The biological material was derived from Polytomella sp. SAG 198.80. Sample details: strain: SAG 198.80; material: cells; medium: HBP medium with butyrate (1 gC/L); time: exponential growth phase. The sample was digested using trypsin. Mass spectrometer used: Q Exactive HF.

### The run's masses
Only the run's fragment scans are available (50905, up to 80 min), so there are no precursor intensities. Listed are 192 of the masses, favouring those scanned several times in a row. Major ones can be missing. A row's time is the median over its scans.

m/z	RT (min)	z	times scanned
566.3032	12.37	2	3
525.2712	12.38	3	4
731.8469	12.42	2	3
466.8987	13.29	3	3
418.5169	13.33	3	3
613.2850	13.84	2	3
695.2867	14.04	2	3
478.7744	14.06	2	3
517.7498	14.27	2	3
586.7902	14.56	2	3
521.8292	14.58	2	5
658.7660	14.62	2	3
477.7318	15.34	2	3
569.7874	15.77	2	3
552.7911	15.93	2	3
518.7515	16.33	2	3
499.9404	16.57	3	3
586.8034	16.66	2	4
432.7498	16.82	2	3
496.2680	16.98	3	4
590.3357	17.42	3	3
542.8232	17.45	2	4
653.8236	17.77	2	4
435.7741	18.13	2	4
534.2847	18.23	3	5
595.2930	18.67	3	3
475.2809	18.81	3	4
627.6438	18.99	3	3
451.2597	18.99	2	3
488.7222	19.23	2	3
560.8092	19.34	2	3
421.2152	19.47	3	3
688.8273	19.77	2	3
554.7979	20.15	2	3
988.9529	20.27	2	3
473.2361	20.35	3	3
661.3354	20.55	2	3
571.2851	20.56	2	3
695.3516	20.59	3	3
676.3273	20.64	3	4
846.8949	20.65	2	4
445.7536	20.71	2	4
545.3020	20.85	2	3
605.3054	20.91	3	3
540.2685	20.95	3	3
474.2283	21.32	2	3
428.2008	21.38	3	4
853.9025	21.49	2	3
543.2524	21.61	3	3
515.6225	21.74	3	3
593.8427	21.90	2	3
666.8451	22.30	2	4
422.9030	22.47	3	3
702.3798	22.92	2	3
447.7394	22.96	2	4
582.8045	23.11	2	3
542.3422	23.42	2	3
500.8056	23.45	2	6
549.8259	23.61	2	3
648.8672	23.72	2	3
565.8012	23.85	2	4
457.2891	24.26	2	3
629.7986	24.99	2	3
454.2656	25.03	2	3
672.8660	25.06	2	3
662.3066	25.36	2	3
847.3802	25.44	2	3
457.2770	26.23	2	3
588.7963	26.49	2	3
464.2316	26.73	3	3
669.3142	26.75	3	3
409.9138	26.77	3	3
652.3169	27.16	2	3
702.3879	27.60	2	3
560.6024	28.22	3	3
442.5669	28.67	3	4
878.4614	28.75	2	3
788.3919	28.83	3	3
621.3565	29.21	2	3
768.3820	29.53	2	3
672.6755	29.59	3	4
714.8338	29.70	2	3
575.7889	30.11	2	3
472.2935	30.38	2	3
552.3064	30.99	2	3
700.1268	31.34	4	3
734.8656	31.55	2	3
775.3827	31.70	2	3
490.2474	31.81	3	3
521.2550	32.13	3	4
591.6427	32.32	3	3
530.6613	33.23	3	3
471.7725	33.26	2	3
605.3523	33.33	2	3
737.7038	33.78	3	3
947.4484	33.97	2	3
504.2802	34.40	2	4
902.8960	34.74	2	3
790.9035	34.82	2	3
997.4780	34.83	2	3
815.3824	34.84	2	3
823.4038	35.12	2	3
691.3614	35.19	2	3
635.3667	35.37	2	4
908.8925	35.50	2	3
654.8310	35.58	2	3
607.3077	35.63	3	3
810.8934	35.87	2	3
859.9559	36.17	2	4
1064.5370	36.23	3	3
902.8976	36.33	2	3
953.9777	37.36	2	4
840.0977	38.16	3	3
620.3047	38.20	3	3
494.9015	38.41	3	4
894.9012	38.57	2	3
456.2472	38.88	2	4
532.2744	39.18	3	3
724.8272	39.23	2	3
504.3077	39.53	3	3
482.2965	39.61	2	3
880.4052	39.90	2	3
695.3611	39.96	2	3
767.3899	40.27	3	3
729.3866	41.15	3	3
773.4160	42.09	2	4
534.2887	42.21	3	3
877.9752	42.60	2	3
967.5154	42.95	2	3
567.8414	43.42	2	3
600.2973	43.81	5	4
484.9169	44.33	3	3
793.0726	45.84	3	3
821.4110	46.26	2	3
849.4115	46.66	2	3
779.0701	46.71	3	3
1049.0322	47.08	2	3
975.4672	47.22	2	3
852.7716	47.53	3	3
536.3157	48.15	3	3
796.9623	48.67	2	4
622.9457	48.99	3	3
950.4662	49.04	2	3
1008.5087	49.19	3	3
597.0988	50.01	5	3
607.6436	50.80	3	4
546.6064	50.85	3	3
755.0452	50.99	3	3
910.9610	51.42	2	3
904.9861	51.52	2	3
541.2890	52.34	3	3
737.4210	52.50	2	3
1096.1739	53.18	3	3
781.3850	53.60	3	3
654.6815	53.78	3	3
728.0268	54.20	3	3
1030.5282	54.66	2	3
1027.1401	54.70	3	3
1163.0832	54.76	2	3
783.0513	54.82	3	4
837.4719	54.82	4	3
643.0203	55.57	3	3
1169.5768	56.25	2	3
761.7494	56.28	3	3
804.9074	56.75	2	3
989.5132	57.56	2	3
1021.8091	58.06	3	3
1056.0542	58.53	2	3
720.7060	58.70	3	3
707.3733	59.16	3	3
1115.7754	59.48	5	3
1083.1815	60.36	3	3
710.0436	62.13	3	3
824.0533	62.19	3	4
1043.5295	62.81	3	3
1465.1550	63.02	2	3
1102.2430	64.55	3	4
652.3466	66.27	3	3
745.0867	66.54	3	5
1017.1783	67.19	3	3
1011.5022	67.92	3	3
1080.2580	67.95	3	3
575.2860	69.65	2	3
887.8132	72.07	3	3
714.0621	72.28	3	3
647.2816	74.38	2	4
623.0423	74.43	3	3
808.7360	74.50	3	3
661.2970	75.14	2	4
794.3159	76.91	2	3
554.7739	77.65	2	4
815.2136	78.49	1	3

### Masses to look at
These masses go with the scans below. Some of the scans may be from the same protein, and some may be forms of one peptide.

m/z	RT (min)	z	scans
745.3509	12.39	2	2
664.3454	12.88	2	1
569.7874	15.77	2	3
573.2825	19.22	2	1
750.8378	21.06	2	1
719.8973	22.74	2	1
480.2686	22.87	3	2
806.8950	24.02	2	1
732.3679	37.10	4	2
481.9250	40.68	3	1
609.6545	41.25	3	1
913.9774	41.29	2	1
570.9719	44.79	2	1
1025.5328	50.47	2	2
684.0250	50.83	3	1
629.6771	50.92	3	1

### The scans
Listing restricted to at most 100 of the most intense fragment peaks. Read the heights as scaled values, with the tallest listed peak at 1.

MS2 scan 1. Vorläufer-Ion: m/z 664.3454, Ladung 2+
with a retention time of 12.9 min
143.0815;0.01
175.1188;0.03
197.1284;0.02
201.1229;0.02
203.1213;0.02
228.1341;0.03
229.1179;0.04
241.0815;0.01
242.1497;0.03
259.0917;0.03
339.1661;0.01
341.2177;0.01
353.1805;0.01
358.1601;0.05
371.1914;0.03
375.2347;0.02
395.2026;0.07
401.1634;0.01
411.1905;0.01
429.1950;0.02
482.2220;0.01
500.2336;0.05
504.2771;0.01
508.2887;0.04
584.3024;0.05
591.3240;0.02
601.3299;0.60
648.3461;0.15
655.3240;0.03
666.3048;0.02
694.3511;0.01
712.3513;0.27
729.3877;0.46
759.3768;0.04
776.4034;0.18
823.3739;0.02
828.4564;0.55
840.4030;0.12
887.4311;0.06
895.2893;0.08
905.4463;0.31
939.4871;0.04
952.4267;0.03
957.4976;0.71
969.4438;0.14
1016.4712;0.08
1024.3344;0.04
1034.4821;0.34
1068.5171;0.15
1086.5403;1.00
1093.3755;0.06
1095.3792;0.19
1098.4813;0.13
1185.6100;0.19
Ions assigned: 175.1188 is y1 +R; 375.2347 is y3 +TV; 504.2771 is y4 +E; 601.3299 is y5 +P; 729.3877 is y6 +Q; 828.4564 is y7 +V; 957.4976 is y8 +E; 1086.5403 is y9 +E; 1185.6100 is y10 +V; 143.0815 is b2 +AA; 242.1497 is b3 +V; 371.1914 is b4 +E; 500.2336 is b5 +E; 584.3024 is y5-NH3; 939.4871 is y8-H2O; 353.1805 is b4-H2O; 482.2220 is b5-H2O; 201.1229 is internal TV; 229.1179 is internal VE; 241.0815 is internal EE-H2O; 259.0917 is internal EE; 358.1601 is internal VEE; 429.1950 is internal AVEE
Sequence: AAVEEVQPETVR (confident)
From: oligopeptidase A (PPAR00522_LOCUS4570, A0A7S0UST3, Polytomella parva)
Another precursor seems to contribute: AGVEEQGM(ox)IGYR, 2+, precursor 663.31. Ions: 228.1341 is b3; 395.2026 is y3; 508.2887 is y4; 655.3240 is y5; 840.4030 is y7; 969.4438 is y8; 1098.4813 is y9

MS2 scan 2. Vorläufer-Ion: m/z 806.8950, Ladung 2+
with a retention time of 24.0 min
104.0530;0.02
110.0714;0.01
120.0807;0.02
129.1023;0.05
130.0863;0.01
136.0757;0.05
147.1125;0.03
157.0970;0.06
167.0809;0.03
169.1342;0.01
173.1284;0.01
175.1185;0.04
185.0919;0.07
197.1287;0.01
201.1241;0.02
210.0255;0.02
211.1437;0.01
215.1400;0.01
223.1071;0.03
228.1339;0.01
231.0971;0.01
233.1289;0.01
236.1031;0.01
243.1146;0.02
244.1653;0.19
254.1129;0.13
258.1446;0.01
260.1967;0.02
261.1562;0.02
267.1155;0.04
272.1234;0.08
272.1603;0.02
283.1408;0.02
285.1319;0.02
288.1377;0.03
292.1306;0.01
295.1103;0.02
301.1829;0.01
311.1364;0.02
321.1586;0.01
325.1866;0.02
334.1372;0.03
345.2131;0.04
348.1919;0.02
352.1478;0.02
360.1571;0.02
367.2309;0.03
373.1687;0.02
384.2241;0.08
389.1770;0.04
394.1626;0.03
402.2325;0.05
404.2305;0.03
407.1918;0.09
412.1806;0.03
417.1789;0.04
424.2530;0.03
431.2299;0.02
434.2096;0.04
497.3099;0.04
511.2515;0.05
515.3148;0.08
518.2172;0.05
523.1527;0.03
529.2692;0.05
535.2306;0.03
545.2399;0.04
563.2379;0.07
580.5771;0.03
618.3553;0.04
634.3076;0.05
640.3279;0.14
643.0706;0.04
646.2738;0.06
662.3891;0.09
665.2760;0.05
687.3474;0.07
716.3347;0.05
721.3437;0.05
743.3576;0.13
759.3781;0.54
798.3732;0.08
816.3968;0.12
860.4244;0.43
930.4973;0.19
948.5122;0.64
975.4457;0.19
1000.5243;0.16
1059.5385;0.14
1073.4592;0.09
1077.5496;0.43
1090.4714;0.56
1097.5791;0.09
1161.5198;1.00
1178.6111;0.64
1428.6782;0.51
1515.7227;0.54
Ions assigned: 147.1125 is y1 +K; 244.1653 is y2 +P; 345.2131 is y3 +T; 402.2325 is y4 +G; 515.3148 is y5 +L; 662.3891 is y6 +F; 948.5122 is y9 +GTQ; 1077.5496 is y10 +E; 1178.6111 is y11 +T; 1428.6782 is y13 +SY; 1515.7227 is y14 +S; 185.0919 is b2 +PS; 272.1234 is b3 +S; 665.2760 is b6 +YTE; 129.1023 is y1-H2O; 130.0863 is y1-NH3; 384.2241 is y4-H2O; 497.3099 is y5-H2O; 930.4973 is y9-H2O; 1059.5385 is y10-H2O; 167.0809 is b2-H2O; 254.1129 is b3-H2O; 417.1789 is b4-H2O; 518.2172 is b5-H2O; 157.0970 is a2; 798.3732 is precursor-NH3^2+; 231.0971 is internal TE; 272.1603 is internal LGT; 334.1372 is internal SYT-H2O; 352.1478 is internal SYT; 394.1626 is internal YTE; 120.0807 is imm(F); 136.0757 is imm(Y)
Sequence: PSSYTEGTQFLGTPK (confident)
From: Uncharacterized protein (PPAR00522_LOCUS21716, A0A7S0YT11, Polytomella parva)

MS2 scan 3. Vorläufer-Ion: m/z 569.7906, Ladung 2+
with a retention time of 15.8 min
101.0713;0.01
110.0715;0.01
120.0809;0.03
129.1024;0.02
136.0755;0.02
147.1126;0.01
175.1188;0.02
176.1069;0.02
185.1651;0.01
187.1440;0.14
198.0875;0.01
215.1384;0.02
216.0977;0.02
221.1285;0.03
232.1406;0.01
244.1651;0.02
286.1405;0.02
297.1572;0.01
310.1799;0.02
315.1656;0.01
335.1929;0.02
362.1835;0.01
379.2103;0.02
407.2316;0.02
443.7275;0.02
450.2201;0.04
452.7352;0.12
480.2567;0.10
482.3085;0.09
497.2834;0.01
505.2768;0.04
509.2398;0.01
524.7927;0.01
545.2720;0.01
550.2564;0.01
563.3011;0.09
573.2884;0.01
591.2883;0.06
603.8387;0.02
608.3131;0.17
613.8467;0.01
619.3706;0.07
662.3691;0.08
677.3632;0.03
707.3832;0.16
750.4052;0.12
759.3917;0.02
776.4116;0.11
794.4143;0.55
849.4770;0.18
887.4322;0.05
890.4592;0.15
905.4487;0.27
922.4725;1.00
Ions assigned: 147.1126 is y1 +K; 335.1929 is y3 +ST; 450.2201 is y4 +D; 563.3011 is y5 +L; 662.3691 is y6 +V; 776.4116 is y7 +N; 890.4592 is y8 +N; 129.1024 is y1-H2O; 759.3917 is y7-NH3; 221.1285 is a2; 120.0809 is imm(F)
Sequence: FTNNVLDSTK (fairly confident)
From: oligopeptidase A (PPAR00522_LOCUS4570, A0A7S0UST3, Polytomella parva)

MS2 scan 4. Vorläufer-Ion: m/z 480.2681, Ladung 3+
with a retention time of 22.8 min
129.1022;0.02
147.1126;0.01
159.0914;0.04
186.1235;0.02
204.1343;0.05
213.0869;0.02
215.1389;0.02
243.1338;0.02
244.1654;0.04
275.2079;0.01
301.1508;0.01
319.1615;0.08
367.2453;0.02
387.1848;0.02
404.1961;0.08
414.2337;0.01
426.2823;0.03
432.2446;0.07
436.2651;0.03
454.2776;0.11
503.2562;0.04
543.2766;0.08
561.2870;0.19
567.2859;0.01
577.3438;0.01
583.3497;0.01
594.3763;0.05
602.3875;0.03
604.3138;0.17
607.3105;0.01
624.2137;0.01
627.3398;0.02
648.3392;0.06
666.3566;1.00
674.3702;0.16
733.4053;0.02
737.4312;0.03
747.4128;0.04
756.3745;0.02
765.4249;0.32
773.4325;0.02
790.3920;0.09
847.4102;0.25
Ions assigned: 147.1126 is y1 +K; 204.1343 is y2 +G; 319.1615 is y3 +D; 432.2446 is y4 +I; 561.2870 is y5 +E; 674.3702 is y6 +I; 773.4325 is y7 +V; 367.2453 is b3 +RPL; 454.2776 is b4 +S; 666.3566 is b6 +PD; 765.4249 is b7 +V; 129.1022 is y1-H2O; 186.1235 is y2-H2O; 301.1508 is y3-H2O; 414.2337 is y4-H2O; 543.2766 is y5-H2O; 436.2651 is b4-H2O; 747.4128 is b7-H2O; 426.2823 is a4; 737.4312 is a7; 213.0869 is internal PD; 215.1389 is internal IE-CO; 243.1338 is internal IE
Sequence: RPLSPDVIEIDGK (confident)
From: Uncharacterized protein (PPAR00522_LOCUS21716, A0A7S0YT11, Polytomella parva)

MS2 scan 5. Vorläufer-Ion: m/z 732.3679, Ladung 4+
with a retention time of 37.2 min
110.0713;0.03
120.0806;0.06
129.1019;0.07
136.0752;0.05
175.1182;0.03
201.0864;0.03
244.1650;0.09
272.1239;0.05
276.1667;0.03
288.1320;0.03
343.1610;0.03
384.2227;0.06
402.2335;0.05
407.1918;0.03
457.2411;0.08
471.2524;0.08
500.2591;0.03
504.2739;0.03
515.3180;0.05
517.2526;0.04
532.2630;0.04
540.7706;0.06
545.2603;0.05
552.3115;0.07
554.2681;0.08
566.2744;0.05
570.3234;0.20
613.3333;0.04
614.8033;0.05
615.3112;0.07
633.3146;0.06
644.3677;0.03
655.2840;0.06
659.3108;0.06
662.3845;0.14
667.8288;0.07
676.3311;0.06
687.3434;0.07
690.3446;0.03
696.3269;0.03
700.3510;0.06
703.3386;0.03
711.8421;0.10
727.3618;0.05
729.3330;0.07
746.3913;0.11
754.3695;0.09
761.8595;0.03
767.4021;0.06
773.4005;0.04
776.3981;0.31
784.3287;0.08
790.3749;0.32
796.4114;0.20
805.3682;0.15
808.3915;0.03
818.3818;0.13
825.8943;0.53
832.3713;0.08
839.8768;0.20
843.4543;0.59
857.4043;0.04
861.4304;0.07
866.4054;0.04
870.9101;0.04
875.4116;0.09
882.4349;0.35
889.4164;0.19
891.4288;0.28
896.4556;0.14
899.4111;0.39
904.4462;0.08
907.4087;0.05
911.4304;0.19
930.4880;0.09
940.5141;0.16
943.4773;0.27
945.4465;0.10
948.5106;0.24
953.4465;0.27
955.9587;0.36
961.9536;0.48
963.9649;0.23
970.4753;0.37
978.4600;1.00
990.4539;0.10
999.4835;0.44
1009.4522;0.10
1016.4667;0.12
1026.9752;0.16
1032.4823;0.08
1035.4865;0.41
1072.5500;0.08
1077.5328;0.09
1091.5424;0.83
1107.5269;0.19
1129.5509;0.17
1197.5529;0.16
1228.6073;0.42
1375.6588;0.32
Against scan 2, this peptide measures about 1313.67 Da heavier. Recurring here: scan 2's y2, y4, y5, y6 and y9.
Ions assigned: 244.1650 is y2 +PK; 402.2335 is y4 +GT; 515.3180 is y5 +L; 662.3845 is y6 +F; 948.5106 is y9 +GTQ; 1228.6073 is y22^2+; 343.1610 is b4; 471.2524 is b5 +K; 570.3234 is b6 +V; 796.4114 is b8 +PE; 943.4773 is b9 +F; 1129.5509 is b10 +W; 500.2591 is b14^3+; 861.4304 is b24^3+; 129.1019 is y1-H2O; 384.2227 is y4-H2O; 644.3677 is y6-H2O; 552.3115 is b6-H2O; 120.0806 is imm(F); 136.0752 is imm(Y)
Sequence: IGGDKVPEFWGKPSSYTEGTQFLGTPK (confident)
From: Uncharacterized protein (PPAR00522_LOCUS21716, A0A7S0YT11, Polytomella parva)

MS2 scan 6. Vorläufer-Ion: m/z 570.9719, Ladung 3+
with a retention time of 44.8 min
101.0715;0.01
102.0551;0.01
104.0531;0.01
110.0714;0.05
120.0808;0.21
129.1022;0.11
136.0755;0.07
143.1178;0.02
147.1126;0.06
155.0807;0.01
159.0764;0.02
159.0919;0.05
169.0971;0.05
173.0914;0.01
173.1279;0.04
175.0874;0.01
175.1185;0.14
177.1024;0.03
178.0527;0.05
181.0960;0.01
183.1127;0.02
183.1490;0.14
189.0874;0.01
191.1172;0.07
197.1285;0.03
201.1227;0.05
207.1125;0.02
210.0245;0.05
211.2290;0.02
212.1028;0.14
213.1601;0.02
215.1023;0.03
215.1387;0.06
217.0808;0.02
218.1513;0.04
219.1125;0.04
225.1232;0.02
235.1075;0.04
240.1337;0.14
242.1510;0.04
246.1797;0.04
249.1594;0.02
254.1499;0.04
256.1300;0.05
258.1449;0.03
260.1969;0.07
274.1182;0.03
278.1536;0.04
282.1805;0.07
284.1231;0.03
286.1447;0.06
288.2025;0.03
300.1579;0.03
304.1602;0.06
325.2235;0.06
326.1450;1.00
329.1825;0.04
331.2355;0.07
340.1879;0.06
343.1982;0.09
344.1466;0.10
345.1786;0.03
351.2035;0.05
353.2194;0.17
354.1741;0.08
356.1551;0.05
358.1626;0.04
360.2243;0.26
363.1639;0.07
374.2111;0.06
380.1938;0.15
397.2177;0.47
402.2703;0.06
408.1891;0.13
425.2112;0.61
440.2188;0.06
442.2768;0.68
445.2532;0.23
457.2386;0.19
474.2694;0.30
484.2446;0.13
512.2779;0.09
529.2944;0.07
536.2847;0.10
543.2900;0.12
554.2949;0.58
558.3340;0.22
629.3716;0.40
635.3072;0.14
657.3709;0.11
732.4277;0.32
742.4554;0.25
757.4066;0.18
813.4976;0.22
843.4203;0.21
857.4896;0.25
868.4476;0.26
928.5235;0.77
Ions assigned: 175.1185 is y1 +R; 374.2111 is y3 +AQ; 445.2532 is y4 +A; 558.3340 is y5 +L; 629.3716 is y6 +A; 742.4554 is y7 +L; 813.4976 is y8 +A; 286.1447 is b3 +ADV; 159.0764 is a2; 258.1449 is a3; 101.0715 is imm(Q); 102.0551 is imm(E)
Sequence: ADVDGLPETALALAAQR (fairly confident)
From: oligopeptidase A (PPAR00522_LOCUS4570, A0A7S0UST3, Polytomella parva)

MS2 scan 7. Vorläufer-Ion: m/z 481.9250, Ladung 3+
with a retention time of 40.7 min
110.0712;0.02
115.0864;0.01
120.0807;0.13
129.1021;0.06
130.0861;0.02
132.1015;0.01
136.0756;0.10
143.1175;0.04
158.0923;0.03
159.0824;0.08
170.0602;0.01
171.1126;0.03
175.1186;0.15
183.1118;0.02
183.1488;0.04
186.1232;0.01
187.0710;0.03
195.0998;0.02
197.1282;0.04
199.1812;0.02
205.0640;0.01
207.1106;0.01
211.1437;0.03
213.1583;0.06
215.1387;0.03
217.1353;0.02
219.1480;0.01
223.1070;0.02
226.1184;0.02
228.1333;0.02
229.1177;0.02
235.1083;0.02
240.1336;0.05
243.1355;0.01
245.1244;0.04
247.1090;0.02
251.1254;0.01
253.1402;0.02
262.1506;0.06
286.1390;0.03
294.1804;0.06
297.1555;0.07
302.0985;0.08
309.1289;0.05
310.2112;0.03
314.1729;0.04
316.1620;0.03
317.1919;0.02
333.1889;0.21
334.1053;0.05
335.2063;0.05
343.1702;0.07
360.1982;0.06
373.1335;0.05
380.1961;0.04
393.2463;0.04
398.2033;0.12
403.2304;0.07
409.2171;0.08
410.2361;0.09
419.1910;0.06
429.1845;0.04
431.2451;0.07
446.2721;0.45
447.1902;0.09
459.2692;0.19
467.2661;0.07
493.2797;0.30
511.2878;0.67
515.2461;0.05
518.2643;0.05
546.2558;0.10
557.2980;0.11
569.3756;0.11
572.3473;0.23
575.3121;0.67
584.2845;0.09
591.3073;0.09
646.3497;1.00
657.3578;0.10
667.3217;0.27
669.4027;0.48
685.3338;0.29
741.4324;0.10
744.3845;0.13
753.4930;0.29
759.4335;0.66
Ions assigned: 175.1186 is y1 +R; 262.1506 is y2 +S; 333.1889 is y3 +A; 446.2721 is y4 +L; 575.3121 is y5 +E; 646.3497 is y6 +A; 158.0923 is y1-NH3; 245.1244 is y2-NH3; 316.1620 is y3-NH3; 557.2980 is y5-H2O; 515.2461 is y9-NH3^2+; 314.1729 is internal AEL
Sequence: QIRDREAELASR (fairly confident)
From: Uncharacterized protein (PPAR00522_LOCUS1502, A0A7S0UK99, Polytomella parva)

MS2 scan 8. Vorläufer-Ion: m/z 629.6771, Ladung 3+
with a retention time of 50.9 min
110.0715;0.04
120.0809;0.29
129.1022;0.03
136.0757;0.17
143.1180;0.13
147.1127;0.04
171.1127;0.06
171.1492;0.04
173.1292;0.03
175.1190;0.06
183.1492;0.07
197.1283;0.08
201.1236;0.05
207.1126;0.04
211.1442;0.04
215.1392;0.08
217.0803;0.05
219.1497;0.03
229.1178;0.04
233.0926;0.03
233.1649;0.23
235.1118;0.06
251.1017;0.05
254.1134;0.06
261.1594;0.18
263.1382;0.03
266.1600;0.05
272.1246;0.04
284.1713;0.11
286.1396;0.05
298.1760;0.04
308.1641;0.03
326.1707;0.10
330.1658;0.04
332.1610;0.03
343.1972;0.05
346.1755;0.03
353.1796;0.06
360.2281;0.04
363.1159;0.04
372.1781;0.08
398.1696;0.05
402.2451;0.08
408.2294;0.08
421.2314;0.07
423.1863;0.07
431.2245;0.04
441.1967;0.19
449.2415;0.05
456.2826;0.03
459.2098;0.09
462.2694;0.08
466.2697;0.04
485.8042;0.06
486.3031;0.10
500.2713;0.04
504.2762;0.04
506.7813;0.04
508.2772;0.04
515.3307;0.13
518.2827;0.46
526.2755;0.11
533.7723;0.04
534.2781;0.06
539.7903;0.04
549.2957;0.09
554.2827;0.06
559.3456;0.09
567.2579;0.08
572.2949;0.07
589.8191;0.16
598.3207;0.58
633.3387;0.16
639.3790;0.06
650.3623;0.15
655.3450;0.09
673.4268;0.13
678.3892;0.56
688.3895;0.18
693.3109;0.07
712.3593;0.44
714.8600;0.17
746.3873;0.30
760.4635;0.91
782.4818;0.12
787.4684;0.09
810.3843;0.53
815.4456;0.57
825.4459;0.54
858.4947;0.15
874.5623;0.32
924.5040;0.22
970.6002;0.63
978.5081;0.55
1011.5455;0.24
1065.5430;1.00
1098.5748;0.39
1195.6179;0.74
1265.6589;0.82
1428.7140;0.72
Ions assigned: 175.1190 is y1 +R; 402.2451 is y4 +GGL; 515.3307 is y5 +L; 678.3892 is y6 +Y; 815.4456 is y7 +H; 408.2294 is y7^2+; 978.5081 is y8 +Y; 1065.5430 is y9 +S; 589.8191 is y10^2+ +L; 1265.6589 is y11 +S; 633.3387 is y11^2+; 1428.7140 is y12 +Y; 714.8600 is y12^2+; 261.1594 is b2 +FL; 360.2281 is b3 +V; 233.1649 is a2; 449.2415 is internal VVYS; 110.0715 is imm(H); 120.0809 is imm(F); 136.0757 is imm(Y)
Sequence: FLVVYSLSYHYLGGLR (confident)
From: Uncharacterized protein (PPAR00522_LOCUS21716, A0A7S0YT11, Polytomella parva)

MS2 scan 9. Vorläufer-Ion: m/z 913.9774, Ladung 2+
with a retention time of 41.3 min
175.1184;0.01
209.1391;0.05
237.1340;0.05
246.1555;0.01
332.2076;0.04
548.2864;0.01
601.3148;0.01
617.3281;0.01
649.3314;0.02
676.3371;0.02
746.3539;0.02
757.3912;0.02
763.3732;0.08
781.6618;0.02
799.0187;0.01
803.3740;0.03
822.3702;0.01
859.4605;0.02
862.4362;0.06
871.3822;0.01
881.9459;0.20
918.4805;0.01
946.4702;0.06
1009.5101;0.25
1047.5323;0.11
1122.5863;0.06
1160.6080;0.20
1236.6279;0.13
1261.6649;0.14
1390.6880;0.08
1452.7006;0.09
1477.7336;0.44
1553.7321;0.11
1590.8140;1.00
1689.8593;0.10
Ions assigned: 175.1184 is y1 +R; 246.1555 is y2 +A; 617.3281 is y5 +ELE; 746.3539 is y6 +E; 859.4605 is y7 +I; 946.4702 is y8 +S; 1047.5323 is y9 +T; 1160.6080 is y10 +L; 1261.6649 is y11 +T; 1390.6880 is y12 +E; 1477.7336 is y13 +S; 1590.8140 is y14 +L; 1689.8593 is y15 +V; 237.1340 is b2 +HV; 332.2076 is b3-H2O; 548.2864 is b5-H2O; 649.3314 is b6-H2O; 209.1391 is a2
Sequence: HVLSETLTSIEELEAR (confident)
From: oligopeptidase A (PPAR00522_LOCUS4570, A0A7S0UST3, Polytomella parva)

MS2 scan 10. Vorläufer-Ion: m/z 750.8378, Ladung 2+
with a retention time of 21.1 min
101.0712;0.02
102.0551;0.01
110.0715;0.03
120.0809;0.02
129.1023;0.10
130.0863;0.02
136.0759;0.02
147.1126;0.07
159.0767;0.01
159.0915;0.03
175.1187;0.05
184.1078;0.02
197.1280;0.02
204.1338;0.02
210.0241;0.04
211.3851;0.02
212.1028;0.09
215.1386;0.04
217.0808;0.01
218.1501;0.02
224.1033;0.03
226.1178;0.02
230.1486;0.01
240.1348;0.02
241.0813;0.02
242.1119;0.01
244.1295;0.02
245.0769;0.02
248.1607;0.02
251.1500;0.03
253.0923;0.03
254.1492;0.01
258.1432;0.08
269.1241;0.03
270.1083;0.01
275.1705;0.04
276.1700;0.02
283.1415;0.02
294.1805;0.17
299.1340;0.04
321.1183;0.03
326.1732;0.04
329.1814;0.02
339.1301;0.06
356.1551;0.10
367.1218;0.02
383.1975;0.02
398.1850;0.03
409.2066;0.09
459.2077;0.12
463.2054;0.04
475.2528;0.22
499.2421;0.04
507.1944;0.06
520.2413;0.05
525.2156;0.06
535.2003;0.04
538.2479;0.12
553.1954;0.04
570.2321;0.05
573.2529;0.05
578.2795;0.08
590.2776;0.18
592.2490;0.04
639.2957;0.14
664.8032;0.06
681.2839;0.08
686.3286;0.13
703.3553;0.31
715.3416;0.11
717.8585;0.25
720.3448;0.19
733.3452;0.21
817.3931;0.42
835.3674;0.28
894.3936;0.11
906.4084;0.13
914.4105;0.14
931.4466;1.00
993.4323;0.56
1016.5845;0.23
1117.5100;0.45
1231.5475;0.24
Ions assigned: 147.1126 is y1 +K; 275.1705 is y2 +Q; 475.2528 is y4 +EA; 590.2776 is y5 +D; 703.3553 is y6 +L; 817.3931 is y7 +N; 409.2066 is y7^2+; 931.4466 is y8 +N; 1117.5100 is y9 +W; 1231.5475 is y10 +N; 664.8032 is y11^2+ +P; 270.1083 is b3 +DGP; 570.2321 is b5 +NW; 129.1023 is y1-H2O; 130.0863 is y1-NH3; 258.1432 is y2-NH3; 329.1814 is y3-NH3; 573.2529 is y5-NH3; 686.3286 is y6-NH3; 914.4105 is y8-NH3; 367.1218 is b4-NH3; 553.1954 is b5-NH3; 242.1119 is a3; 184.1078 is internal PN-CO; 212.1028 is internal PN; 217.0808 is internal DE-CO; 245.0769 is internal DE; 269.1241 is internal GPN; 398.1850 is internal PNW; 101.0712 is imm(Q); 102.0551 is imm(E); 159.0915 is imm(W)
Sequence: DGPNWNNLDEAQK (confident)
From: oligopeptidase A (PPAR00522_LOCUS4570, A0A7S0UST3, Polytomella parva)

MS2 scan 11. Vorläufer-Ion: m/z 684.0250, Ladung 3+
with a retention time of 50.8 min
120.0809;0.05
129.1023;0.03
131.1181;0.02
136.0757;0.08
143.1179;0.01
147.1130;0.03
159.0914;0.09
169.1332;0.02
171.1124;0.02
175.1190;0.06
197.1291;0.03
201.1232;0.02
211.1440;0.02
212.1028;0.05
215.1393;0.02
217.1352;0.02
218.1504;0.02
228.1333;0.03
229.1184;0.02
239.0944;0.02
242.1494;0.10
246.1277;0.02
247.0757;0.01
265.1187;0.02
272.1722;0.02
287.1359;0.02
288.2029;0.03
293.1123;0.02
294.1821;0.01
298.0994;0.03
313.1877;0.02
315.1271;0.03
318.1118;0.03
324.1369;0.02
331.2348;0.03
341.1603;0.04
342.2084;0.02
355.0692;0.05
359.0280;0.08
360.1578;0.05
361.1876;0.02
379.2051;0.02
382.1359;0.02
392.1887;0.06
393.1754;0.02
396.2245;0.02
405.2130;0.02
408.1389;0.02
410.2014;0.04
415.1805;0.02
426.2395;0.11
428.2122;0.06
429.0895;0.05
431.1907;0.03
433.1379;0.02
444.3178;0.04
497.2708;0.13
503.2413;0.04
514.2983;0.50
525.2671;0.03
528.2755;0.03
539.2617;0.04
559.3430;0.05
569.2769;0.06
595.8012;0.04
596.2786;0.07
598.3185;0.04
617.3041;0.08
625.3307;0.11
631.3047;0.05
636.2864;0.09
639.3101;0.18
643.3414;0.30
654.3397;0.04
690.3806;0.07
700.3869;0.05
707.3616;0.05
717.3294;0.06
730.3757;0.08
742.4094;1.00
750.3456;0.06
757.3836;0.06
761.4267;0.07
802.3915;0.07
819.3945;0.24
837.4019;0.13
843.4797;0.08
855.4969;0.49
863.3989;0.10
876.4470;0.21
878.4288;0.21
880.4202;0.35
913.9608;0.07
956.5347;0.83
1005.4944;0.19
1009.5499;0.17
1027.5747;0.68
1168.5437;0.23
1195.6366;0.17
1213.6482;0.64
Ions assigned: 175.1190 is y1 +R; 514.2983 is y4 +PLE; 643.3414 is y5 +E; 742.4094 is y6 +V; 855.4969 is y7 +L; 956.5347 is y8 +T; 1027.5747 is y9 +A; 1213.6482 is y10 +W; 242.1494 is b2 +LQ; 313.1877 is b3 +A; 428.2122 is b4 +D; 525.2671 is b5 +P; 639.3101 is b6 +N; 837.4019 is b8 +PT; 287.1359 is y2-NH3; 497.2708 is y4-NH3; 625.3307 is y5-H2O; 1195.6366 is y10-H2O; 598.3185 is y10-H2O^2+; 410.2014 is b4-H2O; 819.3945 is b8-H2O; 197.1291 is internal TL-H2O; 201.1232 is internal VE-CO; 211.1440 is internal PL; 212.1028 is internal PN; 215.1393 is internal TL; 229.1184 is internal VE; 315.1271 is internal QAD; 596.2786 is internal PNPTW; 159.0914 is imm(W)
Sequence: LQADPNPTWATLVEPLER (confident)
From: oligopeptidase A (PPAR00522_LOCUS4570, A0A7S0UST3, Polytomella parva)

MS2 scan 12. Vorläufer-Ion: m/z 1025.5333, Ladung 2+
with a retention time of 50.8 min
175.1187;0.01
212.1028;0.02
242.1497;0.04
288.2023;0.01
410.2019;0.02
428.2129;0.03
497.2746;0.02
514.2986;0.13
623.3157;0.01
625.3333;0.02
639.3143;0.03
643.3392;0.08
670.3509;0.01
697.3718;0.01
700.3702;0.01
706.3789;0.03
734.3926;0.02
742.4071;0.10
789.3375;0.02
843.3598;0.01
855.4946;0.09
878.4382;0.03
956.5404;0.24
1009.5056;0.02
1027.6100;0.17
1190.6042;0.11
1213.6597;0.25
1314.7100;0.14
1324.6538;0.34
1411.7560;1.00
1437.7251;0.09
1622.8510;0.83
Same neutral mass as scan 11, at another charge and at about the same time. Recurring here: scan 11's b6, y1, y4, y5, y6, y7, y8 and y10.
Ions assigned: 175.1187 is y1 +R; 514.2986 is y4 +PLE; 643.3392 is y5 +E; 742.4071 is y6 +V; 855.4946 is y7 +L; 956.5404 is y8 +T; 1213.6597 is y10 +WA; 1314.7100 is y11 +T; 1411.7560 is y12 +P; 706.3789 is y12^2+; 1622.8510 is y14 +PN; 242.1497 is b2 +LQ; 428.2129 is b4 +AD; 639.3143 is b6 +PN; 497.2746 is y4-NH3; 625.3333 is y5-H2O; 697.3718 is y12-H2O^2+; 410.2019 is b4-H2O; 212.1028 is internal PN; 670.3509 is internal PTWATL
Sequence: LQADPNPTWATLVEPLER (confident)
From: oligopeptidase A (PPAR00522_LOCUS4570, A0A7S0UST3, Polytomella parva)

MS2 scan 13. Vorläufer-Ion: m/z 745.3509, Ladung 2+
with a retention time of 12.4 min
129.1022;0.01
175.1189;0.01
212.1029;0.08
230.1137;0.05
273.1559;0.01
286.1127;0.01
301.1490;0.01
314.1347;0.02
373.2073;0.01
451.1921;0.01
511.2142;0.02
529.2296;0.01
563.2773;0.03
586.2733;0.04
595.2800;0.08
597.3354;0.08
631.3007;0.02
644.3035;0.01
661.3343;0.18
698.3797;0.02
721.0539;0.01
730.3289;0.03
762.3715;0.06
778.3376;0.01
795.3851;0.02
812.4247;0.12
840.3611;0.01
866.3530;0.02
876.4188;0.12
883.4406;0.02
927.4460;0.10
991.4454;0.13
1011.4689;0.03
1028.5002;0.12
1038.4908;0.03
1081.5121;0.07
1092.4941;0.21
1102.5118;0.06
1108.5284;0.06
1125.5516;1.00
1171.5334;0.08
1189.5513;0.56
Ions assigned: 175.1189 is y1 +R; 451.1921 is y3 +M(ox)E; 661.3343 is y5 +PL; 762.3715 is y6 +T; 876.4188 is y7 +N; 991.4454 is y8 +D; 1092.4941 is y9 +T; 1189.5513 is y10 +P; 595.2800 is y10^2+; 230.1137 is b3 +ASA; 301.1490 is b4 +A; 597.3354 is y5-CH4SO; 644.3035 is y5-NH3; 698.3797 is y6-CH4SO; 812.4247 is y7-CH4SO; 927.4460 is y8-CH4SO; 1028.5002 is y9-CH4SO; 1125.5516 is y10-CH4SO; 1171.5334 is y10-H2O; 563.2773 is y10-CH4SO^2+; 586.2733 is y10-H2O^2+; 212.1029 is b3-H2O; 273.1559 is a4; 314.1347 is internal PTD
Sequence: ASAAPTDNTPLM(ox)ER (confident)
From: oligopeptidase A (PPAR00522_LOCUS4570, A0A7S0UST3, Polytomella parva)

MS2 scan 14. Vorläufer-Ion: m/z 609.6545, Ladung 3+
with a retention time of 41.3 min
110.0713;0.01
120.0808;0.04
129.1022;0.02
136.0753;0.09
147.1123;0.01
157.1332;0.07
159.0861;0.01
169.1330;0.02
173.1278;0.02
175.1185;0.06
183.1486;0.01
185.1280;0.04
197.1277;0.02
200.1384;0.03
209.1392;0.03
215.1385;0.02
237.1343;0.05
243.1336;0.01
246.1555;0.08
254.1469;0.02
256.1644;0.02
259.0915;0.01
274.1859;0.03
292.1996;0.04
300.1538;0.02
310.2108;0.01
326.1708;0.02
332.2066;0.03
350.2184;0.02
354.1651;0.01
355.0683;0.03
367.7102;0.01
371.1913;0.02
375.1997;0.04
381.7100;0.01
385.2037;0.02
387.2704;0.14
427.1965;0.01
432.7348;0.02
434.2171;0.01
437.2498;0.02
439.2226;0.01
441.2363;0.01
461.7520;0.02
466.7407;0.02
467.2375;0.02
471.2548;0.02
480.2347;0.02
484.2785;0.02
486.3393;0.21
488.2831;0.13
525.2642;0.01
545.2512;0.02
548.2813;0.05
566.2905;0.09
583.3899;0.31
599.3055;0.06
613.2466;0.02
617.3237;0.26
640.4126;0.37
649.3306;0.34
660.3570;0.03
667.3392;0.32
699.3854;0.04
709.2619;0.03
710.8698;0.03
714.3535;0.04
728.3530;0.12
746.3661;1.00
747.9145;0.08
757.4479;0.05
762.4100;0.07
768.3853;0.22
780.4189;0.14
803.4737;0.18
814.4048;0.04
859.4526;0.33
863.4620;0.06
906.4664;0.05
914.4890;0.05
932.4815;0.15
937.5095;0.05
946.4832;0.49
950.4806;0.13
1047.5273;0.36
The same neutral mass as scan 9, in a different charge state and at about the same time. The peaks in common include that scan's b2, y1, y2, y5, y6, y7, y8 and y9.
Ions assigned: 175.1185 is y1 +R; 246.1555 is y2 +A; 375.1997 is y3 +E; 488.2831 is y4 +L; 617.3237 is y5 +E; 746.3661 is y6 +E; 859.4526 is y7 +I; 946.4832 is y8 +S; 1047.5273 is y9 +T; 237.1343 is b2 +HV; 350.2184 is b3 +L; 437.2498 is b4 +S; 566.2905 is b5 +E; 667.3392 is b6 +T; 780.4189 is b7 +L; 441.2363 is b8^2+ +T; 471.2548 is y4-NH3; 728.3530 is y6-H2O; 332.2066 is b3-H2O; 548.2813 is b5-H2O; 649.3306 is b6-H2O; 762.4100 is b7-H2O; 381.7100 is b7-H2O^2+; 863.4620 is b8-H2O; 209.1392 is a2; 197.1277 is internal TL-H2O; 215.1385 is internal TL; 243.1336 is internal IE; 259.0915 is internal EE; 110.0713 is imm(H)
Sequence: HVLSETLTSIEELEAR (confident)
From: oligopeptidase A (PPAR00522_LOCUS4570, A0A7S0UST3, Polytomella parva)

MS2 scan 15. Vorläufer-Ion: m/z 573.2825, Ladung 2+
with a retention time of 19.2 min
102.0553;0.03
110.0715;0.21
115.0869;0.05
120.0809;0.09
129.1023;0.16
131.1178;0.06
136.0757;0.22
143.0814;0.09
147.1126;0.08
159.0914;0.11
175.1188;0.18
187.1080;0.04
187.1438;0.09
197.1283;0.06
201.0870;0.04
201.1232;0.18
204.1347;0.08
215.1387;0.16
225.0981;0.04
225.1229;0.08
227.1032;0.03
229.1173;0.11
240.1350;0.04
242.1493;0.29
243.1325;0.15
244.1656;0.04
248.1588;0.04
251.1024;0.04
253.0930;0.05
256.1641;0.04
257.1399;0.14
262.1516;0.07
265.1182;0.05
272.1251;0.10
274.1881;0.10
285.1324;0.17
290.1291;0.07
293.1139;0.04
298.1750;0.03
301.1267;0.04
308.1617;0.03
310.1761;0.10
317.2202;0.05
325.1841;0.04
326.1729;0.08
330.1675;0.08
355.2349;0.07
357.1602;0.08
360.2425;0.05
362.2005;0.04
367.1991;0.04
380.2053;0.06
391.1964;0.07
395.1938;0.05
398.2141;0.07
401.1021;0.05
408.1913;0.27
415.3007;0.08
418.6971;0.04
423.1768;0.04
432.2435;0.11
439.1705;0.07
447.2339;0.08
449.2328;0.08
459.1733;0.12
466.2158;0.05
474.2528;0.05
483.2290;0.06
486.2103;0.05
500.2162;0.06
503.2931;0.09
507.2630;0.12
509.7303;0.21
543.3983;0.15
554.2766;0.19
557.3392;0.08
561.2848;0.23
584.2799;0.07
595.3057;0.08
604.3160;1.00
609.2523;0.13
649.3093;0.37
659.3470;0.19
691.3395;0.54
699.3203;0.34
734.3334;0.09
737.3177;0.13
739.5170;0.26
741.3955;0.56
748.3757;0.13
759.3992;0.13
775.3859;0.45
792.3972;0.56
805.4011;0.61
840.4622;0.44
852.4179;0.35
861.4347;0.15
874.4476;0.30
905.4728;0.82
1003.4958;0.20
Ions assigned: 147.1126 is y1 +K; 310.1761 is y2 +Y; 447.2339 is y3 +H; 861.4347 is y6 +IWD; 285.1324 is b2 +HF; 398.2141 is b3 +I; 699.3203 is b5 +WD; 418.6971 is b6^2+ +H; 129.1023 is y1-H2O; 380.2053 is b3-H2O; 257.1399 is a2; 110.0715 is imm(H); 120.0809 is imm(F); 136.0757 is imm(Y); 159.0914 is imm(W)
Sequence: HFIWDHYK (tentative)
From: Uncharacterized protein (PPAR00522_LOCUS21716, A0A7S0YT11, Polytomella parva), if the peptide is right

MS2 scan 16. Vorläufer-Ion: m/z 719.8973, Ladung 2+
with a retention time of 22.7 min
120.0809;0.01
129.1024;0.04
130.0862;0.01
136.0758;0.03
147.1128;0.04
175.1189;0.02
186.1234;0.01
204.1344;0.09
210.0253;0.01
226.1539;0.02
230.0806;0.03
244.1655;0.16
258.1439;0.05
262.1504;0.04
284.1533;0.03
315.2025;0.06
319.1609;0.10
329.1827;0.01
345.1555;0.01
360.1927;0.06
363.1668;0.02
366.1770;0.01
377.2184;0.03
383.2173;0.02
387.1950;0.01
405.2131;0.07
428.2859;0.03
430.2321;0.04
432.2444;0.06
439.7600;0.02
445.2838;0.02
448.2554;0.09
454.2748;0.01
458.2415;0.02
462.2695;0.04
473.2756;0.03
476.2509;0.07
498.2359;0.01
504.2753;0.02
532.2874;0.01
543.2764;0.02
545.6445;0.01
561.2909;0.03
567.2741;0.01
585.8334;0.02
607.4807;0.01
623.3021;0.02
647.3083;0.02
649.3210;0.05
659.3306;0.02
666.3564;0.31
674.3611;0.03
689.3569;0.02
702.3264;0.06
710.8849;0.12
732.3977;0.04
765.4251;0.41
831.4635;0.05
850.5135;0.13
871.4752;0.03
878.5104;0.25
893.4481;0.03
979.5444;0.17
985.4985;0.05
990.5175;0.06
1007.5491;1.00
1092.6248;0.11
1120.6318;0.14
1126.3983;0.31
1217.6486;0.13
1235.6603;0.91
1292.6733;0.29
The same neutral mass as scan 4, in a different charge state and at about the same time. The peaks in common include that scan's b4, b6, b7, y1, y2, y3, y4 and y5.
Ions assigned: 147.1128 is y1 +K; 204.1344 is y2 +G; 319.1609 is y3 +D; 432.2444 is y4 +I; 561.2909 is y5 +E; 454.2748 is b4; 666.3564 is b6 +PD; 765.4251 is b7 +V; 383.2173 is b7^2+; 878.5104 is b8 +I; 439.7600 is b8^2+; 1007.5491 is b9 +E; 504.2753 is b9^2+; 1120.6318 is b10 +I; 1235.6603 is b11 +D; 1292.6733 is b12 +G; 129.1024 is y1-H2O; 130.0862 is y1-NH3; 186.1234 is y2-H2O; 543.2764 is y5-H2O; 649.3210 is b6-NH3; 990.5175 is b9-NH3; 1217.6486 is b11-H2O; 850.5135 is a8; 710.8849 is precursor-H2O^2+
Sequence: RPLSPDVIEIDGK (confident)
From: Uncharacterized protein (PPAR00522_LOCUS21716, A0A7S0YT11, Polytomella parva)

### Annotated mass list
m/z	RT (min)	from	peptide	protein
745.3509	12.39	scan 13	ASAAPTDNTPLM(ox)ER	oligopeptidase A (A0A7S0UST3)
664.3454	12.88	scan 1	AAVEEVQPETVR	oligopeptidase A (A0A7S0UST3)
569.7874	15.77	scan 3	FTNNVLDSTK	oligopeptidase A (A0A7S0UST3)
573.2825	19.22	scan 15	HFIWDHYK (only a guess)	Uncharacterized protein (A0A7S0YT11), if the peptide is right
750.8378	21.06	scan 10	DGPNWNNLDEAQK	oligopeptidase A (A0A7S0UST3)
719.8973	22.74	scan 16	RPLSPDVIEIDGK	Uncharacterized protein (A0A7S0YT11)
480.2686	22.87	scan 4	RPLSPDVIEIDGK	Uncharacterized protein (A0A7S0YT11)
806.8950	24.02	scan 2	PSSYTEGTQFLGTPK	Uncharacterized protein (A0A7S0YT11)
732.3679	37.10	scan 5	IGGDKVPEFWGKPSSYTEGTQFLGTPK	Uncharacterized protein (A0A7S0YT11)
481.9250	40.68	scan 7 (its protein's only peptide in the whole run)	QIRDREAELASR	Uncharacterized protein (A0A7S0UK99) (rests on one peptide)
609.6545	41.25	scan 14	HVLSETLTSIEELEAR	oligopeptidase A (A0A7S0UST3)
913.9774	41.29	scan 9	HVLSETLTSIEELEAR	oligopeptidase A (A0A7S0UST3)
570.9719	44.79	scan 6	ADVDGLPETALALAAQR	oligopeptidase A (A0A7S0UST3)
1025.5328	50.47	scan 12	LQADPNPTWATLVEPLER	oligopeptidase A (A0A7S0UST3)
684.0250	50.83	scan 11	LQADPNPTWATLVEPLER	oligopeptidase A (A0A7S0UST3)
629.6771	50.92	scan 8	FLVVYSLSYHYLGGLR	Uncharacterized protein (A0A7S0YT11)

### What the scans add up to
- Scans 1, 3, 6, 9, 10, 11, 12, 13 and 14: 7 peptides of oligopeptidase A (PPAR00522_LOCUS4570, A0A7S0UST3, Polytomella parva). These scans cover residues 110-143, 169-180, 200-212, 251-260, 270-286 and 335-348 of its 800 residues.
- Scans 2, 4, 5, 8 and 16: 4 peptides of Uncharacterized protein (PPAR00522_LOCUS21716, A0A7S0YT11, Polytomella parva). These scans cover residues 40-66, 75-87 and 145-160 of its 205 residues. Scan 15 may belong here too.